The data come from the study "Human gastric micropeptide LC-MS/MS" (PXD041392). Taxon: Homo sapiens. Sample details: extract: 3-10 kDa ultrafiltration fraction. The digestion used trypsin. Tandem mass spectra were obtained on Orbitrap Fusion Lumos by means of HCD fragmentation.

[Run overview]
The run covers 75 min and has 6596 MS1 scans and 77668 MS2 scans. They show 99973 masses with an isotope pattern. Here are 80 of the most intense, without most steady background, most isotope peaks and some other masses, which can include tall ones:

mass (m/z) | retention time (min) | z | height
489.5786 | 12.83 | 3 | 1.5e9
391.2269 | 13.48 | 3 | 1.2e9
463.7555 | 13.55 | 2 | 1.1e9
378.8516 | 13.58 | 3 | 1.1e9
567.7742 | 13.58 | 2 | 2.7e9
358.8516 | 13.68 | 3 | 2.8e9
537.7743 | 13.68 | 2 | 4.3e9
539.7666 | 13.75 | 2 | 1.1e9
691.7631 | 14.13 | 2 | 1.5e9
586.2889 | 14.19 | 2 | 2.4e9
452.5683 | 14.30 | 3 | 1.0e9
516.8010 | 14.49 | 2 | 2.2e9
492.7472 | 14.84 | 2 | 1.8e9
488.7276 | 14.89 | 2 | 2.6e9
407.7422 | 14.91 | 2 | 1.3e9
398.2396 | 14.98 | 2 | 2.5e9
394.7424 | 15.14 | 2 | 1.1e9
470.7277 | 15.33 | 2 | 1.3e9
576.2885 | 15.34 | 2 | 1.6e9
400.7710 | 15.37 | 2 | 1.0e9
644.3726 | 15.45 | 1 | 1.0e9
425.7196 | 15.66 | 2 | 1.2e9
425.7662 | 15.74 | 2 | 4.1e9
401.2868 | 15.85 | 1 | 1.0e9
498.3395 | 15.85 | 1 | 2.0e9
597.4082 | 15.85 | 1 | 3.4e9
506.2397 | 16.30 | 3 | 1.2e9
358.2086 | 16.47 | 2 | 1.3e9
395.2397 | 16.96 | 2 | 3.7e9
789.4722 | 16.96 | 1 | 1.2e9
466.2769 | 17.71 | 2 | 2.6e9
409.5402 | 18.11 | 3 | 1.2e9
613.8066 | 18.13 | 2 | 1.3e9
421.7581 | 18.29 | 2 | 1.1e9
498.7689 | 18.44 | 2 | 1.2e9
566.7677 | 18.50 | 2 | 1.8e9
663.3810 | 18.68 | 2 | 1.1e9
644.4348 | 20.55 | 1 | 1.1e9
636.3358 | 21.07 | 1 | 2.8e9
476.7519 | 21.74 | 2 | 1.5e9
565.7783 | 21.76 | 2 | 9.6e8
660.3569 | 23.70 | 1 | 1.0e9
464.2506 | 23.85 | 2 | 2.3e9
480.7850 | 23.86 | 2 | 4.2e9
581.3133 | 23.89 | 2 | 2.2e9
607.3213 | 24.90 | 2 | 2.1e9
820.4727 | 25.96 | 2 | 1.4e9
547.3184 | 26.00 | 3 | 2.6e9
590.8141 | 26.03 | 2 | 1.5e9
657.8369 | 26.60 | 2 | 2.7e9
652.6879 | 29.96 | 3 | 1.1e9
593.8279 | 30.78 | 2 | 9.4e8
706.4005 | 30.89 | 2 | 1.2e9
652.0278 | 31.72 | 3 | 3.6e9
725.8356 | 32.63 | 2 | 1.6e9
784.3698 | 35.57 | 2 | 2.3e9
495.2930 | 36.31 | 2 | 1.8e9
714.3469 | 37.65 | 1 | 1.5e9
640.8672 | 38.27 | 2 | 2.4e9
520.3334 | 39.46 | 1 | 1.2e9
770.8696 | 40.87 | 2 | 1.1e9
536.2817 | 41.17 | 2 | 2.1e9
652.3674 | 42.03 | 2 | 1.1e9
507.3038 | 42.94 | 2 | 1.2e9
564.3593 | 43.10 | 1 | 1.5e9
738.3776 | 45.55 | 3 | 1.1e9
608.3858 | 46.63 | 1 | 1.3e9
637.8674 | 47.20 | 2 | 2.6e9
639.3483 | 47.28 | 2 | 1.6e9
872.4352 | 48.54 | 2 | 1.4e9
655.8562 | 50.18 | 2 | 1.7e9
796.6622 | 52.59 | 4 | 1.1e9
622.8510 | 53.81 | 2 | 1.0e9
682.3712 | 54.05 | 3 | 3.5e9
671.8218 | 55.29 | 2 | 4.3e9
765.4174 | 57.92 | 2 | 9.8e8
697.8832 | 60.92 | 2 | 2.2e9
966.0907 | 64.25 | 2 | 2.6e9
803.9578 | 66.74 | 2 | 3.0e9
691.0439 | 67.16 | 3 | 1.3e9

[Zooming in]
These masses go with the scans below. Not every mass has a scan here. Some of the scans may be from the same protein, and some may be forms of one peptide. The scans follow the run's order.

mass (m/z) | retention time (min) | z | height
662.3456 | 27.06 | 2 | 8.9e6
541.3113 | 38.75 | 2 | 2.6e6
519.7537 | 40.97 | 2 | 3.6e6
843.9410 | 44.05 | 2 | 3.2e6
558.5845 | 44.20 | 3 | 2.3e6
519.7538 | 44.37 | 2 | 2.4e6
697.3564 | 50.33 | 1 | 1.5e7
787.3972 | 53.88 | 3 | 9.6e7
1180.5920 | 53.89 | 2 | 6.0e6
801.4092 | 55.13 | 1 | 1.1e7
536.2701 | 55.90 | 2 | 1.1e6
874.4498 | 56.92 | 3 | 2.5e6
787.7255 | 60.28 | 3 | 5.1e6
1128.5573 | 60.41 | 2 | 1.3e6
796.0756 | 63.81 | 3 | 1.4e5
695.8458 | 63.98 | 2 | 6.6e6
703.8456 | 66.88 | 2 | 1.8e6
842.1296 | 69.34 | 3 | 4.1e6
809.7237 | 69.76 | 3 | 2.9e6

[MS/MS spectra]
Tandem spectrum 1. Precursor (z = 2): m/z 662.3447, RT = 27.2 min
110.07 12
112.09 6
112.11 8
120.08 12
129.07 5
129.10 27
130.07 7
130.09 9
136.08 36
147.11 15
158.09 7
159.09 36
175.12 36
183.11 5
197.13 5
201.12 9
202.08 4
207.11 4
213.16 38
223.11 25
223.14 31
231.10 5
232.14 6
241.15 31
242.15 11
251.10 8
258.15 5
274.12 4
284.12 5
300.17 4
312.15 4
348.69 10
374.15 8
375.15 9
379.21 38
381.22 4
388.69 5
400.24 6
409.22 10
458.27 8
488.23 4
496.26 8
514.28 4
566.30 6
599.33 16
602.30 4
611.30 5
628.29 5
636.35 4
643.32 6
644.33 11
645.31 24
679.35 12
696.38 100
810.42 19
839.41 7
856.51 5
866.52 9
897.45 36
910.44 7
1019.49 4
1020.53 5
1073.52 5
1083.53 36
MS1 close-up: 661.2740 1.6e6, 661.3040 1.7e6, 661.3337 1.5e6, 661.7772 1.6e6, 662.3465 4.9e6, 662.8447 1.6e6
Peak assignments: [(112.09, "Imm-R-17"), (112.11, "a1"), (129.07, "internal GA"), (158.09, "y1-17"), (159.09, "Imm-W"), (175.12, "y1"), (202.08, "internal SN"), (213.16, "a2"), (223.14, "b2-18"), (241.15, "b2"), (274.12, "internal WS"), (300.17, "y6^2"), (348.69, "y7^2"), (409.22, "b3-18"), (496.26, "b4-18"), (599.33, "y6"), (679.35, "y7-17"), (696.38, "y7"), (810.42, "y8"), (897.45, "y9"), (1083.53, "y10")]
Best candidate: (+26.02)-ITWSNPPAQGAR
Confidence: likely
Source protein: Aspartate aminotransferase, cytoplasmic (GOT1, P17174), if the peptide is right

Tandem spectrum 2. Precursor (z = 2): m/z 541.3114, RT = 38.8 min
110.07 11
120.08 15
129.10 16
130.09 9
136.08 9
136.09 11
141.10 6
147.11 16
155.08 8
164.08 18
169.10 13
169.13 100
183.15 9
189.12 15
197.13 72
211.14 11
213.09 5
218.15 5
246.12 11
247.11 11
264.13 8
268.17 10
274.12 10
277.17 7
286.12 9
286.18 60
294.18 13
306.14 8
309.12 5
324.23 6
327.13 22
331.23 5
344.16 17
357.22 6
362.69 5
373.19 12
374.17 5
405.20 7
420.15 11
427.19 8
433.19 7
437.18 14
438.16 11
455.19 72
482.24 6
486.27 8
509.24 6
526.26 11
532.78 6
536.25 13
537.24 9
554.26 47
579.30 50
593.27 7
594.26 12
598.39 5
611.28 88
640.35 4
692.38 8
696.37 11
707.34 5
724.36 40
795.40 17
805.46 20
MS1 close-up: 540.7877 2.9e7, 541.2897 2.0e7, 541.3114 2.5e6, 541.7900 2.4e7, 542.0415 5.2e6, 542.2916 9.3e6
Peak assignments: no assignments
Best candidate: no reliable match

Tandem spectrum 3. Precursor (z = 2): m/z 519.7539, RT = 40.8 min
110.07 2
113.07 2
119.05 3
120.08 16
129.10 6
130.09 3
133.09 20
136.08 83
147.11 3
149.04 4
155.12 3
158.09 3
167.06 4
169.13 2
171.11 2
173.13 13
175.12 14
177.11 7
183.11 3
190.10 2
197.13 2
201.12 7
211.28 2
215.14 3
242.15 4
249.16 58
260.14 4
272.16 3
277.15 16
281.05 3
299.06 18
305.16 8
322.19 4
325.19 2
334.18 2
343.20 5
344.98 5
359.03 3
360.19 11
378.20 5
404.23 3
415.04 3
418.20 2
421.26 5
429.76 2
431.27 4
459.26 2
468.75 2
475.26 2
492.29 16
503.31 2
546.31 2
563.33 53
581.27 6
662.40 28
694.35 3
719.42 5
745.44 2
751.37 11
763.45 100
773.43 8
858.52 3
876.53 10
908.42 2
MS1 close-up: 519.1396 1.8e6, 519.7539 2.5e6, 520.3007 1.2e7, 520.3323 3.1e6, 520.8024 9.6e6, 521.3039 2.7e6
Peak assignments: [(113.07, "a1"), (120.08, "Imm-F"), (136.08, "Imm-Y"), (158.09, "y1-17"), (175.12, "y1"), (260.14, "a2"), (334.18, "internal GLY"), (418.20, "y3"), (581.27, "y4"), (694.35, "y5"), (751.37, "y6")]
Best candidate: (+26.02)-NFGLYNER
Confidence: likely
Source protein: Aspartate aminotransferase, cytoplasmic (GOT1, P17174), if the peptide is right

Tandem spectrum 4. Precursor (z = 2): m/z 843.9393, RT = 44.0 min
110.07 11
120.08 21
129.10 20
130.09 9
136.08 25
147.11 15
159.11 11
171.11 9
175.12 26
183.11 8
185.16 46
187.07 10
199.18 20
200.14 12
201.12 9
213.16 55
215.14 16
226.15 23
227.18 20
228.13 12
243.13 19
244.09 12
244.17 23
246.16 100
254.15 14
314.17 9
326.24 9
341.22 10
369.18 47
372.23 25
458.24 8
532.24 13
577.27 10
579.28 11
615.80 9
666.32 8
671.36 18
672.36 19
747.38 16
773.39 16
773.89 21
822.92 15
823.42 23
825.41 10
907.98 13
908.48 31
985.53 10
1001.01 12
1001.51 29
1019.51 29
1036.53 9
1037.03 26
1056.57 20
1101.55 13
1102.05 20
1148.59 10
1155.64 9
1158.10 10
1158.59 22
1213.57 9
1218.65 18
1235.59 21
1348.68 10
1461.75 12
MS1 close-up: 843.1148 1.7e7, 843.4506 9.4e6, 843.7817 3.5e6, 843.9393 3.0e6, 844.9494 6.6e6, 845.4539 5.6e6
Peak assignments: [(110.07, "Imm-H"), (129.10, "y1-18"), (130.09, "y1-17"), (136.08, "Imm-Y"), (147.11, "y1"), (226.15, "a2"), (254.15, "b2"), (369.18, "b3"), (532.24, "b4"), (985.53, "y9"), (1056.57, "y10"), (1155.64, "y11")]
Best candidate: (+26.02)-NLDYVATSIHEAVTK
Confidence: long shot
Source protein: Aspartate aminotransferase, cytoplasmic (GOT1, P17174), if the peptide is right

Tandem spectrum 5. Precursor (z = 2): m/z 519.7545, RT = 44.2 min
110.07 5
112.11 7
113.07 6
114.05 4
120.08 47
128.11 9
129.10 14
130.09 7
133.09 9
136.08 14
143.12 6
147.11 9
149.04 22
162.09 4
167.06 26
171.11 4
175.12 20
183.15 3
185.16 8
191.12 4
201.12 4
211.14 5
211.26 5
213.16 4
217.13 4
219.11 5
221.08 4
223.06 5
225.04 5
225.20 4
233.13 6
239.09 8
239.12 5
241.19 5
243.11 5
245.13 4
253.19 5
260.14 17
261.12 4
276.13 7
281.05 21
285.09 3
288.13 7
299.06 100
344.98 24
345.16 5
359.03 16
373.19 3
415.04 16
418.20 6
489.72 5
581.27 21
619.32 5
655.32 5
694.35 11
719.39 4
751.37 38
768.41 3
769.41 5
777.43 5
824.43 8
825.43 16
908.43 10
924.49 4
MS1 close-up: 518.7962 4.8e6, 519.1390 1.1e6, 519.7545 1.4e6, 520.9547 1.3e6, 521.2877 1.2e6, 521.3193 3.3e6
Peak assignments: [(113.07, "a1"), (120.08, "Imm-F"), (136.08, "Imm-Y"), (175.12, "y1"), (260.14, "a2"), (288.13, "b2"), (345.16, "b3"), (418.20, "y3"), (581.27, "y4"), (694.35, "y5"), (751.37, "y6")]
Best candidate: (+26.02)-NFGLYNER
Confidence: very likely
Source protein: Aspartate aminotransferase, cytoplasmic (GOT1, P17174)

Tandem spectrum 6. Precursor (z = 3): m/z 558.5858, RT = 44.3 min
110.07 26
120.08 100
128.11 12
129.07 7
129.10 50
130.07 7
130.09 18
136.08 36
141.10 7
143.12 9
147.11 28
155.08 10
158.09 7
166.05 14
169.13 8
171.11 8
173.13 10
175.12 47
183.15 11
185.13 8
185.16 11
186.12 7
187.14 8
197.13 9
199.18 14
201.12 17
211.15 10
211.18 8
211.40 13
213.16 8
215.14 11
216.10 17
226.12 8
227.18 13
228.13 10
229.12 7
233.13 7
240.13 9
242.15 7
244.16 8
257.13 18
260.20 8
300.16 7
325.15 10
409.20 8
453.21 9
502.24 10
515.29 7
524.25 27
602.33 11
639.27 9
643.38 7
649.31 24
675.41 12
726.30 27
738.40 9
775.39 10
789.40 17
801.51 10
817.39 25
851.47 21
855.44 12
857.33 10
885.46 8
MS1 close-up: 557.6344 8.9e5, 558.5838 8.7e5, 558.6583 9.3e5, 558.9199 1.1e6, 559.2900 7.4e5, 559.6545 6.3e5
Peak assignments: [(120.08, "Imm-F"), (136.08, "Imm-Y"), (158.09, "y1-17"), (175.12, "y1"), (325.15, "b5^2"), (409.20, "b7^2"), (453.21, "y3"), (502.24, "b4"), (524.25, "y4"), (639.27, "y5"), (649.31, "b5"), (726.30, "y6"), (817.39, "b7"), (857.33, "y7")]
Best candidate: (+26.02)-FGDRFPAMSDAYDR
Confidence: likely
Source protein: Purine nucleoside phosphorylase (PNP, P00491), if the peptide is right

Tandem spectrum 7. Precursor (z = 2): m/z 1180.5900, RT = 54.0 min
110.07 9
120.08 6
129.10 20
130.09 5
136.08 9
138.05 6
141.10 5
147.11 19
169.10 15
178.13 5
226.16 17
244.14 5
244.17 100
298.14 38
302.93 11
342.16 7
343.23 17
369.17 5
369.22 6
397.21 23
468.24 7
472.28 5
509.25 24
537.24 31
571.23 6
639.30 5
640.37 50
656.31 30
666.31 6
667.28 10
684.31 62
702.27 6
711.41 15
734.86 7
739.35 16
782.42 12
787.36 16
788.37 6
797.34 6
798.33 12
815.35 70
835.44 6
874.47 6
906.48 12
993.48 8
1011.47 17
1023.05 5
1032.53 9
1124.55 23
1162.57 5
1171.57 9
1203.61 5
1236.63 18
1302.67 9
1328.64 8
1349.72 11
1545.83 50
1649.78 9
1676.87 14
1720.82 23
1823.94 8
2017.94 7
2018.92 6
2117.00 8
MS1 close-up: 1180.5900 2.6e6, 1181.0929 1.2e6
Peak assignments: [(110.07, "Imm-H"), (120.08, "Imm-F"), (129.10, "y1-18"), (130.09, "y1-17"), (136.08, "Imm-Y"), (141.10, "internal AP-28"), (147.11, "y1"), (169.10, "internal AP"), (226.16, "y2-18"), (244.17, "y2"), (298.14, "internal PAE"), (342.16, "internal GHF"), (343.23, "y3"), (397.21, "internal PAEV"), (472.28, "y4"), (509.25, "a5"), (537.24, "b5"), (640.37, "y6"), (656.31, "b12-17^2"), (667.28, "b6-17"), (684.31, "b6"), (711.41, "y7"), (734.86, "b14-18^2"), (787.36, "a7"), (797.34, "b7-18"), (798.33, "b7-17"), (815.35, "b7"), (874.47, "y8"), (1011.47, "b9"), (1032.53, "y10"), (1124.55, "b10"), (1162.57, "y11-17"), (1171.57, "prec-18^2"), (1236.63, "y12"), (1328.64, "b12"), (1349.72, "y13"), (1545.83, "y15"), (1649.78, "b15"), (1676.87, "y16"), (1720.82, "b16"), (1823.94, "y17"), (2017.94, "b19"), (2117.00, "b20")]
Best candidate: LNDGHFMPVLGFGTYAPAEVPK
Confidence: near certain
Source protein: Aldo-keto reductase family 1 member C1 (AKR1C1, Q04828) (or a close relative)

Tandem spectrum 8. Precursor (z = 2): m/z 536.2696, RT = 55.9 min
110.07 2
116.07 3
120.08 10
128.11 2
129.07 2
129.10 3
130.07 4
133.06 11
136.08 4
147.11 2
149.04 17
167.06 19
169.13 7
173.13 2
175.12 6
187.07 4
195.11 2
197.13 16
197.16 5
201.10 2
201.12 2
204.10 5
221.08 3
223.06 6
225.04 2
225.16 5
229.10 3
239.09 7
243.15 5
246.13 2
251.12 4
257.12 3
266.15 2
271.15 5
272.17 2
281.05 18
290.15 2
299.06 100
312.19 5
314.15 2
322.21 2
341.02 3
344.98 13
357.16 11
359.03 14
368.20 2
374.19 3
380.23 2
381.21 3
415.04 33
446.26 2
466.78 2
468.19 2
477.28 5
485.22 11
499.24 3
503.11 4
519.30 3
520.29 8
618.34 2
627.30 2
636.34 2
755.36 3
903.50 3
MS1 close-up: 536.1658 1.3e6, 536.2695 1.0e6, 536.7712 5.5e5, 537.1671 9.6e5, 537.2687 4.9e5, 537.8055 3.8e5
Peak assignments: [(133.06, "y1"), (187.07, "y2-17"), (204.10, "y2"), (243.15, "a2"), (271.15, "b2"), (368.20, "b3"), (499.24, "b4"), (627.30, "b5"), (755.36, "b6")]
Best candidate: (+26.02)-LMPMQQIAN
Confidence: toss-up
Source protein: Succinyl-CoA:3-ketoacid coenzyme A transferase 1, mitochondrial (OXCT1, P55809), if the peptide is right

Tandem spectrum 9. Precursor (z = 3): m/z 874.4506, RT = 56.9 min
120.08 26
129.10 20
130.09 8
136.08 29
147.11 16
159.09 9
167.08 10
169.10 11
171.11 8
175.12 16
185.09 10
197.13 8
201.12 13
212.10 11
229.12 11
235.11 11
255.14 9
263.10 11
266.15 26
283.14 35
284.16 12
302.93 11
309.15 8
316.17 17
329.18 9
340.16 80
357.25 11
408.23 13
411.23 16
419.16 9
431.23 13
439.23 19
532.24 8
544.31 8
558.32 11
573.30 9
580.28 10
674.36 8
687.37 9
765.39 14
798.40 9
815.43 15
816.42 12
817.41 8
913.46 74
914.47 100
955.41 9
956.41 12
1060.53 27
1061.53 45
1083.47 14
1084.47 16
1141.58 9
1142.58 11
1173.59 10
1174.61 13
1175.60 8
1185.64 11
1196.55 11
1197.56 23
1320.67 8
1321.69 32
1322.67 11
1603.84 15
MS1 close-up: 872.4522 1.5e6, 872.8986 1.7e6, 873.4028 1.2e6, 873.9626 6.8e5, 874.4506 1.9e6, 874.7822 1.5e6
Peak assignments: [(120.08, "Imm-F"), (129.10, "y1-18"), (130.09, "y1-17"), (136.08, "Imm-Y"), (147.11, "y1"), (212.10, "b3"), (255.14, "a4"), (283.14, "b4"), (316.17, "internal PAF"), (340.16, "b5"), (357.25, "y3"), (411.23, "a6"), (439.23, "b6"), (558.32, "y6"), (580.28, "internal PAFYT"), (687.37, "y7"), (798.40, "y8-17"), (815.43, "y8"), (1141.58, "y22^2"), (1185.64, "y12"), (1603.84, "y16")]
Best candidate: (+26.02)-AGGAGVPAFYTPTGYGTLVQEGGSPIK
Confidence: toss-up
Source protein: Succinyl-CoA:3-ketoacid coenzyme A transferase 1, mitochondrial (OXCT1, P55809), if the peptide is right

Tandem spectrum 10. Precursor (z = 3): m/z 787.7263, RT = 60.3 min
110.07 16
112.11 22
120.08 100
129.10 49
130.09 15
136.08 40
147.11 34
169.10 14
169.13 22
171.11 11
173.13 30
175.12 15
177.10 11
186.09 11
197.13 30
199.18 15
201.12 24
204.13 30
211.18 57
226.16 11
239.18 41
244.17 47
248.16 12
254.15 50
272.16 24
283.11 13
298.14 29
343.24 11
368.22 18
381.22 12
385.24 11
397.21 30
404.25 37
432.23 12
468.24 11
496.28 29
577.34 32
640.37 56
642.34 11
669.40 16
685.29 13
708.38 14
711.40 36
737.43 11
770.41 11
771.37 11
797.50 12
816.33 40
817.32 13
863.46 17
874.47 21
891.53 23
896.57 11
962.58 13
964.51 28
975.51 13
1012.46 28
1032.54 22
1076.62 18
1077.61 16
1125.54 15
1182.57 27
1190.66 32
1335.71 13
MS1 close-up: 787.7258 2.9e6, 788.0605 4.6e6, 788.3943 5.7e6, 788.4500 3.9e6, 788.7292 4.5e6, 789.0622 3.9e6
Against scan 7, this peptide measures about 0.99 Da heavier. The peaks in common include that scan's y1, y2, y3, y6, y7, y8 and y10. Shifted by that mass: that scan's b6 to 685.29, b7 to 816.33, b9 to 1012.46, b10 to 1125.54.
Peak assignments: [(110.07, "Imm-H"), (120.08, "Imm-F"), (129.10, "y1-18"), (130.09, "y1-17"), (136.08, "Imm-Y"), (147.11, "y1"), (201.12, "a2"), (226.16, "y2-18"), (244.17, "y2"), (272.16, "y5^2"), (298.14, "internal PAE"), (343.24, "y3"), (397.21, "internal PAEV"), (640.37, "y6"), (685.29, "b6"), (711.40, "y7"), (816.33, "b7"), (874.47, "y8"), (975.51, "y9"), (1012.46, "b9"), (1032.54, "y10"), (1125.54, "b10"), (1182.57, "b11")]
Best candidate: LN(+0.98)DGHFMPVLGFGTYAPAEVPK
Confidence: very likely
Source protein: Aldo-keto reductase family 1 member C1 (AKR1C1, Q04828) (or a close relative)

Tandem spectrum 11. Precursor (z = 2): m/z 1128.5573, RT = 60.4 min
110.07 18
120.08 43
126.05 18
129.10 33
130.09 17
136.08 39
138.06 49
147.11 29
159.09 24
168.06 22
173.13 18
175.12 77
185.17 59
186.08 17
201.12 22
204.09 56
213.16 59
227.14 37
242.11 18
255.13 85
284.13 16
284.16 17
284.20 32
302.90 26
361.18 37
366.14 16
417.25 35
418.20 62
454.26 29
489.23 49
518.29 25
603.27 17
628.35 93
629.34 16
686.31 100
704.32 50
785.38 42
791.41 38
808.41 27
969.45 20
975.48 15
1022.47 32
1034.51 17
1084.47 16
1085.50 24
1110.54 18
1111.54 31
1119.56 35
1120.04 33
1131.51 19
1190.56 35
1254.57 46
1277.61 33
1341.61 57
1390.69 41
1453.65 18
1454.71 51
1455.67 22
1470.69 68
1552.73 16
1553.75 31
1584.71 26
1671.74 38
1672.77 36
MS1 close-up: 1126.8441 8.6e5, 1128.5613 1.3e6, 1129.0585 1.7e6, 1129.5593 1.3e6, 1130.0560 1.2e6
Peak assignments: [(120.08, "Imm-F"), (129.10, "y1-18"), (130.09, "y1-17"), (147.11, "y1"), (159.09, "Imm-W"), (185.17, "a2"), (213.16, "b2"), (284.20, "b3"), (417.25, "y4"), (454.26, "b5-18"), (518.29, "y5"), (1022.47, "y18^2"), (1119.56, "prec-18^2"), (1120.04, "prec-17^2"), (1131.51, "y9"), (1453.65, "y12-17"), (1470.69, "y12"), (1552.73, "b14"), (1584.71, "y13"), (1671.74, "y14")]
Best candidate: IVASTLSNPELFEEWTGNVK with a sodium ion in place of a proton (+21.982 Da); the site is not settled
Confidence: very likely
Source protein: Aspartate aminotransferase, cytoplasmic (GOT1, P17174)

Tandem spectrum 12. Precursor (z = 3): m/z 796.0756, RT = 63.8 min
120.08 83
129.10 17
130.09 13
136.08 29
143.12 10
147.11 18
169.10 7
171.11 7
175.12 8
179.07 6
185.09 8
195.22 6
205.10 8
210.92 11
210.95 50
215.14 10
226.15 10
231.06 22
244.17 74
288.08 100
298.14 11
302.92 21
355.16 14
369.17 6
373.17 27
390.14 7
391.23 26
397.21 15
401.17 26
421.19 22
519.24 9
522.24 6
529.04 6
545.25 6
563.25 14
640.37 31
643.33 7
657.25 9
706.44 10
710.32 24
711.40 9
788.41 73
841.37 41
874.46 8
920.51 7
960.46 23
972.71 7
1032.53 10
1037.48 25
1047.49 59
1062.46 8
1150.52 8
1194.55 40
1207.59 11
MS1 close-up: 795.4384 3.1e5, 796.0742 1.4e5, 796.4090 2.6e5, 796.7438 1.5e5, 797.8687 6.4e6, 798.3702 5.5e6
Against scan 7, the neutral mass is about 26.04 Da heavier. Shared peaks include scan 7's y1, y2, y6, y7, y8 and y10.
Peak assignments: [(120.08, "Imm-F"), (129.10, "y1-18"), (130.09, "y1-17"), (136.08, "Imm-Y"), (147.11, "y1"), (226.15, "a2"), (244.17, "y2"), (298.14, "internal PAE"), (369.17, "b3"), (397.21, "internal PAEV"), (421.19, "b7^2"), (519.24, "b9^2"), (545.25, "b5-18"), (563.25, "b5"), (640.37, "y6"), (710.32, "b6"), (711.40, "y7"), (841.37, "b7"), (874.46, "y8"), (1032.53, "y10"), (1037.48, "b9"), (1207.59, "b11")]
Best candidate: (+26.02)-LNDGHFMPVLGFGTYAPAEVPK
Confidence: very likely
Source protein: Aldo-keto reductase family 1 member C1 (AKR1C1, Q04828) (or a close relative)

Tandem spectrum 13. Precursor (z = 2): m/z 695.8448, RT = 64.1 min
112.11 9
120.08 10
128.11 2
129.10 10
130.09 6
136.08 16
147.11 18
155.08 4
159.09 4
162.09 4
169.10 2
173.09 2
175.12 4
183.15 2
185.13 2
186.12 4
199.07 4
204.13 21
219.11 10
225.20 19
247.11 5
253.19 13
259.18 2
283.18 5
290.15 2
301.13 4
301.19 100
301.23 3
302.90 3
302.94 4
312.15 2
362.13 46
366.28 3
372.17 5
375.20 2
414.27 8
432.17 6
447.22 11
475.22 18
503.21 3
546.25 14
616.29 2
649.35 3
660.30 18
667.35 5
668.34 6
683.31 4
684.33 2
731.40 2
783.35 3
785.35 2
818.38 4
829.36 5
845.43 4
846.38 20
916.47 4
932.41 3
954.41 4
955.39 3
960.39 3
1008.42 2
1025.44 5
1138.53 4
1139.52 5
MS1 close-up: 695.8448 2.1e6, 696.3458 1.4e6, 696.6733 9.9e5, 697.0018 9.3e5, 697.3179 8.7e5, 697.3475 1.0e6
Peak assignments: [(129.10, "y1-18"), (130.09, "y1-17"), (136.08, "Imm-Y"), (147.11, "y1"), (155.08, "internal PG"), (159.09, "Imm-W"), (162.09, "a1"), (185.13, "internal LA"), (186.12, "y2-18"), (204.13, "y2"), (219.11, "a2"), (247.11, "b2"), (283.18, "y3-18"), (301.13, "internal NW"), (301.19, "y3"), (362.13, "b3"), (372.17, "internal ANW"), (414.27, "y4"), (432.17, "internal NWM"), (447.22, "a4"), (475.22, "b4"), (503.21, "internal ANWM"), (546.25, "b5"), (660.30, "b6"), (731.40, "y6"), (818.38, "a7"), (829.36, "b7-17"), (845.43, "y7"), (846.38, "b7"), (916.47, "y8"), (960.39, "b8-17")]
Best candidate: (+26.02)-YGDLANWMIPGK
Confidence: very likely
Source protein: Succinyl-CoA:3-ketoacid coenzyme A transferase 1, mitochondrial (OXCT1, P55809) (or a close relative)

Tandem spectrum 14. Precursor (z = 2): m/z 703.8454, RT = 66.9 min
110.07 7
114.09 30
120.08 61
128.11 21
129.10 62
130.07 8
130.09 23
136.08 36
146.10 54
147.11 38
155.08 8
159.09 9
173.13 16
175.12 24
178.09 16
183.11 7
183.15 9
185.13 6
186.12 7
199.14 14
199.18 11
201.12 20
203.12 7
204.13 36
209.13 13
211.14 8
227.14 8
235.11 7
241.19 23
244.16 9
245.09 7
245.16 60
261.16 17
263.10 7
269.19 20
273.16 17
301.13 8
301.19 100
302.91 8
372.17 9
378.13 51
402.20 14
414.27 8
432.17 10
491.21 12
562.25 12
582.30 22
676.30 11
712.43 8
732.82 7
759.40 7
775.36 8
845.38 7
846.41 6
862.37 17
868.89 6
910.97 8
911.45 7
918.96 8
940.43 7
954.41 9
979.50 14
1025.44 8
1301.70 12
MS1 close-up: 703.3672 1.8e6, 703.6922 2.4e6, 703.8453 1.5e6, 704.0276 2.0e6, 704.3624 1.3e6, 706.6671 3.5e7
Against scan 13, this peptide measures about 16.00 Da heavier. The peaks in common include that scan's y1, y2, y3 and y4. Shifted by that mass: that scan's b2 to 263.10, b3 to 378.13, b4 to 491.21, b5 to 562.25, b6 to 676.30.
Peak assignments: [(129.10, "y1-18"), (130.09, "y1-17"), (136.08, "Imm-Y"), (147.11, "y1"), (159.09, "Imm-W"), (178.09, "a1"), (186.12, "y2-18"), (204.13, "y2"), (235.11, "a2"), (245.09, "b2-18"), (263.10, "b2"), (301.19, "y3"), (372.17, "internal ANW"), (378.13, "b3"), (414.27, "y4"), (432.17, "internal NWM"), (491.21, "b4"), (562.25, "b5"), (676.30, "b6"), (862.37, "b7")]
Best candidate: (+42.01)-YGDLANWMIPGK
Confidence: very likely
Source protein: Succinyl-CoA:3-ketoacid coenzyme A transferase 1, mitochondrial (OXCT1, P55809) (or a close relative)

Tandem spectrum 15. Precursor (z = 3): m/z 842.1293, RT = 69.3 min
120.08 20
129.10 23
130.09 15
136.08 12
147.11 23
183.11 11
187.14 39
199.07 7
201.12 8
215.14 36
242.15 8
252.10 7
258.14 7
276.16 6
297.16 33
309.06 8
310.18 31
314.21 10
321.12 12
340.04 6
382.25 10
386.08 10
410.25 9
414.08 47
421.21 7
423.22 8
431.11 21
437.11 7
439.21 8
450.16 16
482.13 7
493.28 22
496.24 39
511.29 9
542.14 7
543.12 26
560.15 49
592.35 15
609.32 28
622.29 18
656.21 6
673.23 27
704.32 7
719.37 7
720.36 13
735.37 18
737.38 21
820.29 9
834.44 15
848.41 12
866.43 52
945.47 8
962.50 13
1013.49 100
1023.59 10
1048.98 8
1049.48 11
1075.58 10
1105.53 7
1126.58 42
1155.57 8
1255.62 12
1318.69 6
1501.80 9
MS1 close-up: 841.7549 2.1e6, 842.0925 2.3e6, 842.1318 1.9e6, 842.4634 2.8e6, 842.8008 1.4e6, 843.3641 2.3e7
Peak assignments: [(129.10, "y1-18"), (130.09, "y1-17"), (147.11, "y1"), (183.11, "b2"), (258.14, "y2-18"), (276.16, "y2"), (297.16, "b3"), (314.21, "internal LTV"), (493.28, "b5-18"), (511.29, "b5"), (592.35, "b6-18"), (622.29, "y5"), (735.37, "y6"), (834.44, "y7"), (945.47, "y8-17"), (962.50, "y8"), (1023.59, "b10"), (1075.58, "y9"), (1318.69, "b13-18"), (1501.80, "y13")]
Best candidate: (+26.02)-VGNLTVVGKEPESILQVLSQMEK
Confidence: very likely
Source protein: Aspartate aminotransferase, cytoplasmic (GOT1, P17174)

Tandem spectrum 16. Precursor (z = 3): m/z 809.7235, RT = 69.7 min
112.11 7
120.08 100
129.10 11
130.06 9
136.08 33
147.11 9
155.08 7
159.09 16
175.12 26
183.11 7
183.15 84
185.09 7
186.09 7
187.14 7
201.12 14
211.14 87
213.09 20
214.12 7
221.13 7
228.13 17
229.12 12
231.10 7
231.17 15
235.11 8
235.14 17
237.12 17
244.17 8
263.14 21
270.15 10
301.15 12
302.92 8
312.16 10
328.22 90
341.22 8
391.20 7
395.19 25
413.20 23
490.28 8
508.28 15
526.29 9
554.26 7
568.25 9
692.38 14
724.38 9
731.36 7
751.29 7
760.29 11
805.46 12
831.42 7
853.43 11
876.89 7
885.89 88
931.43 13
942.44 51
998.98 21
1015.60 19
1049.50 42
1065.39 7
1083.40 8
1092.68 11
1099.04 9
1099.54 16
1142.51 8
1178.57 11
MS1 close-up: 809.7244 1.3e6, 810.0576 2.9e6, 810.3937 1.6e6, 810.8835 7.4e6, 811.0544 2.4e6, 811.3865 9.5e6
Peak assignments: [(120.08, "Imm-F"), (175.12, "y1"), (213.09, "b2-18"), (231.10, "b2"), (312.16, "b3-18"), (328.22, "internal TIL"), (413.20, "b4-18"), (490.28, "y4"), (526.29, "b5-18"), (724.38, "y6"), (853.43, "y7"), (876.89, "y16-18^2"), (885.89, "y16^2"), (942.44, "y17^2"), (998.98, "y18^2"), (1049.50, "y19^2"), (1099.04, "y20^2"), (1099.54, "y20^2+i")]
Best candidate: ETVTILPGASFFSSDESFAMIR with a sodium ion in place of a proton (+21.982 Da) (unlocalised)
Confidence: toss-up
Source protein: Succinyl-CoA:3-ketoacid coenzyme A transferase 1, mitochondrial (OXCT1, P55809), if the peptide is right

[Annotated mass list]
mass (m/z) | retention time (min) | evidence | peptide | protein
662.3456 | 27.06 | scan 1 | (+26.02)-ITWSNPPAQGAR (uncertain) | GOT1, if the peptide is right
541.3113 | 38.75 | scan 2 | unassigned | -
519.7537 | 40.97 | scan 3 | (+26.02)-NFGLYNER (uncertain) | GOT1, if the peptide is right
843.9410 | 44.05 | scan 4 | (+26.02)-NLDYVATSIHEAVTK (only a guess) | GOT1, if the peptide is right
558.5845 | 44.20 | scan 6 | (+26.02)-FGDRFPAMSDAYDR (uncertain) | PNP, if the peptide is right
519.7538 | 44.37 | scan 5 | (+26.02)-NFGLYNER | GOT1
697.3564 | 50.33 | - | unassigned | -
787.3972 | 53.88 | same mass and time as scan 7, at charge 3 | LNDGHFMPVLGFGTYAPAEVPK | AKR1C1 (or a close relative)
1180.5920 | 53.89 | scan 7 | LNDGHFMPVLGFGTYAPAEVPK | AKR1C1 (or a close relative)
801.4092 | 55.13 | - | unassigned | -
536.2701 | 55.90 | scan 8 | (+26.02)-LMPMQQIAN (only a guess) | OXCT1, if the peptide is right
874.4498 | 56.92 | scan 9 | (+26.02)-AGGAGVPAFYTPTGYGTLVQEGGSPIK (only a guess) | OXCT1, if the peptide is right
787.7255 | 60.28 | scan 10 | LN(+0.98)DGHFMPVLGFGTYAPAEVPK | AKR1C1 (or a close relative)
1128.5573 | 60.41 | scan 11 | IVASTLSNPELFEEWTGNVK plus a sodium ion in place of a proton (+21.982 Da), site not determined | GOT1
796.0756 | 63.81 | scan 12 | (+26.02)-LNDGHFMPVLGFGTYAPAEVPK | AKR1C1 (or a close relative)
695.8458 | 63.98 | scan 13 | (+26.02)-YGDLANWMIPGK | OXCT1 (or a close relative)
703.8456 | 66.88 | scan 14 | (+42.01)-YGDLANWMIPGK | OXCT1 (or a close relative)
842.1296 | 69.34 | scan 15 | (+26.02)-VGNLTVVGKEPESILQVLSQMEK | GOT1
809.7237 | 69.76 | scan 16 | ETVTILPGASFFSSDESFAMIR with a sodium ion in place of a proton (+21.982 Da) (unlocalised) (only a guess) | OXCT1, if the peptide is right

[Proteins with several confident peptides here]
- Scans 5, 11 and 15: 3 peptides of Aspartate aminotransferase, cytoplasmic (GOT1, P17174). These scans cover residues 260-290 and 306-325 of its 413 residues. Scans 1, 3 and 4 may belong here too.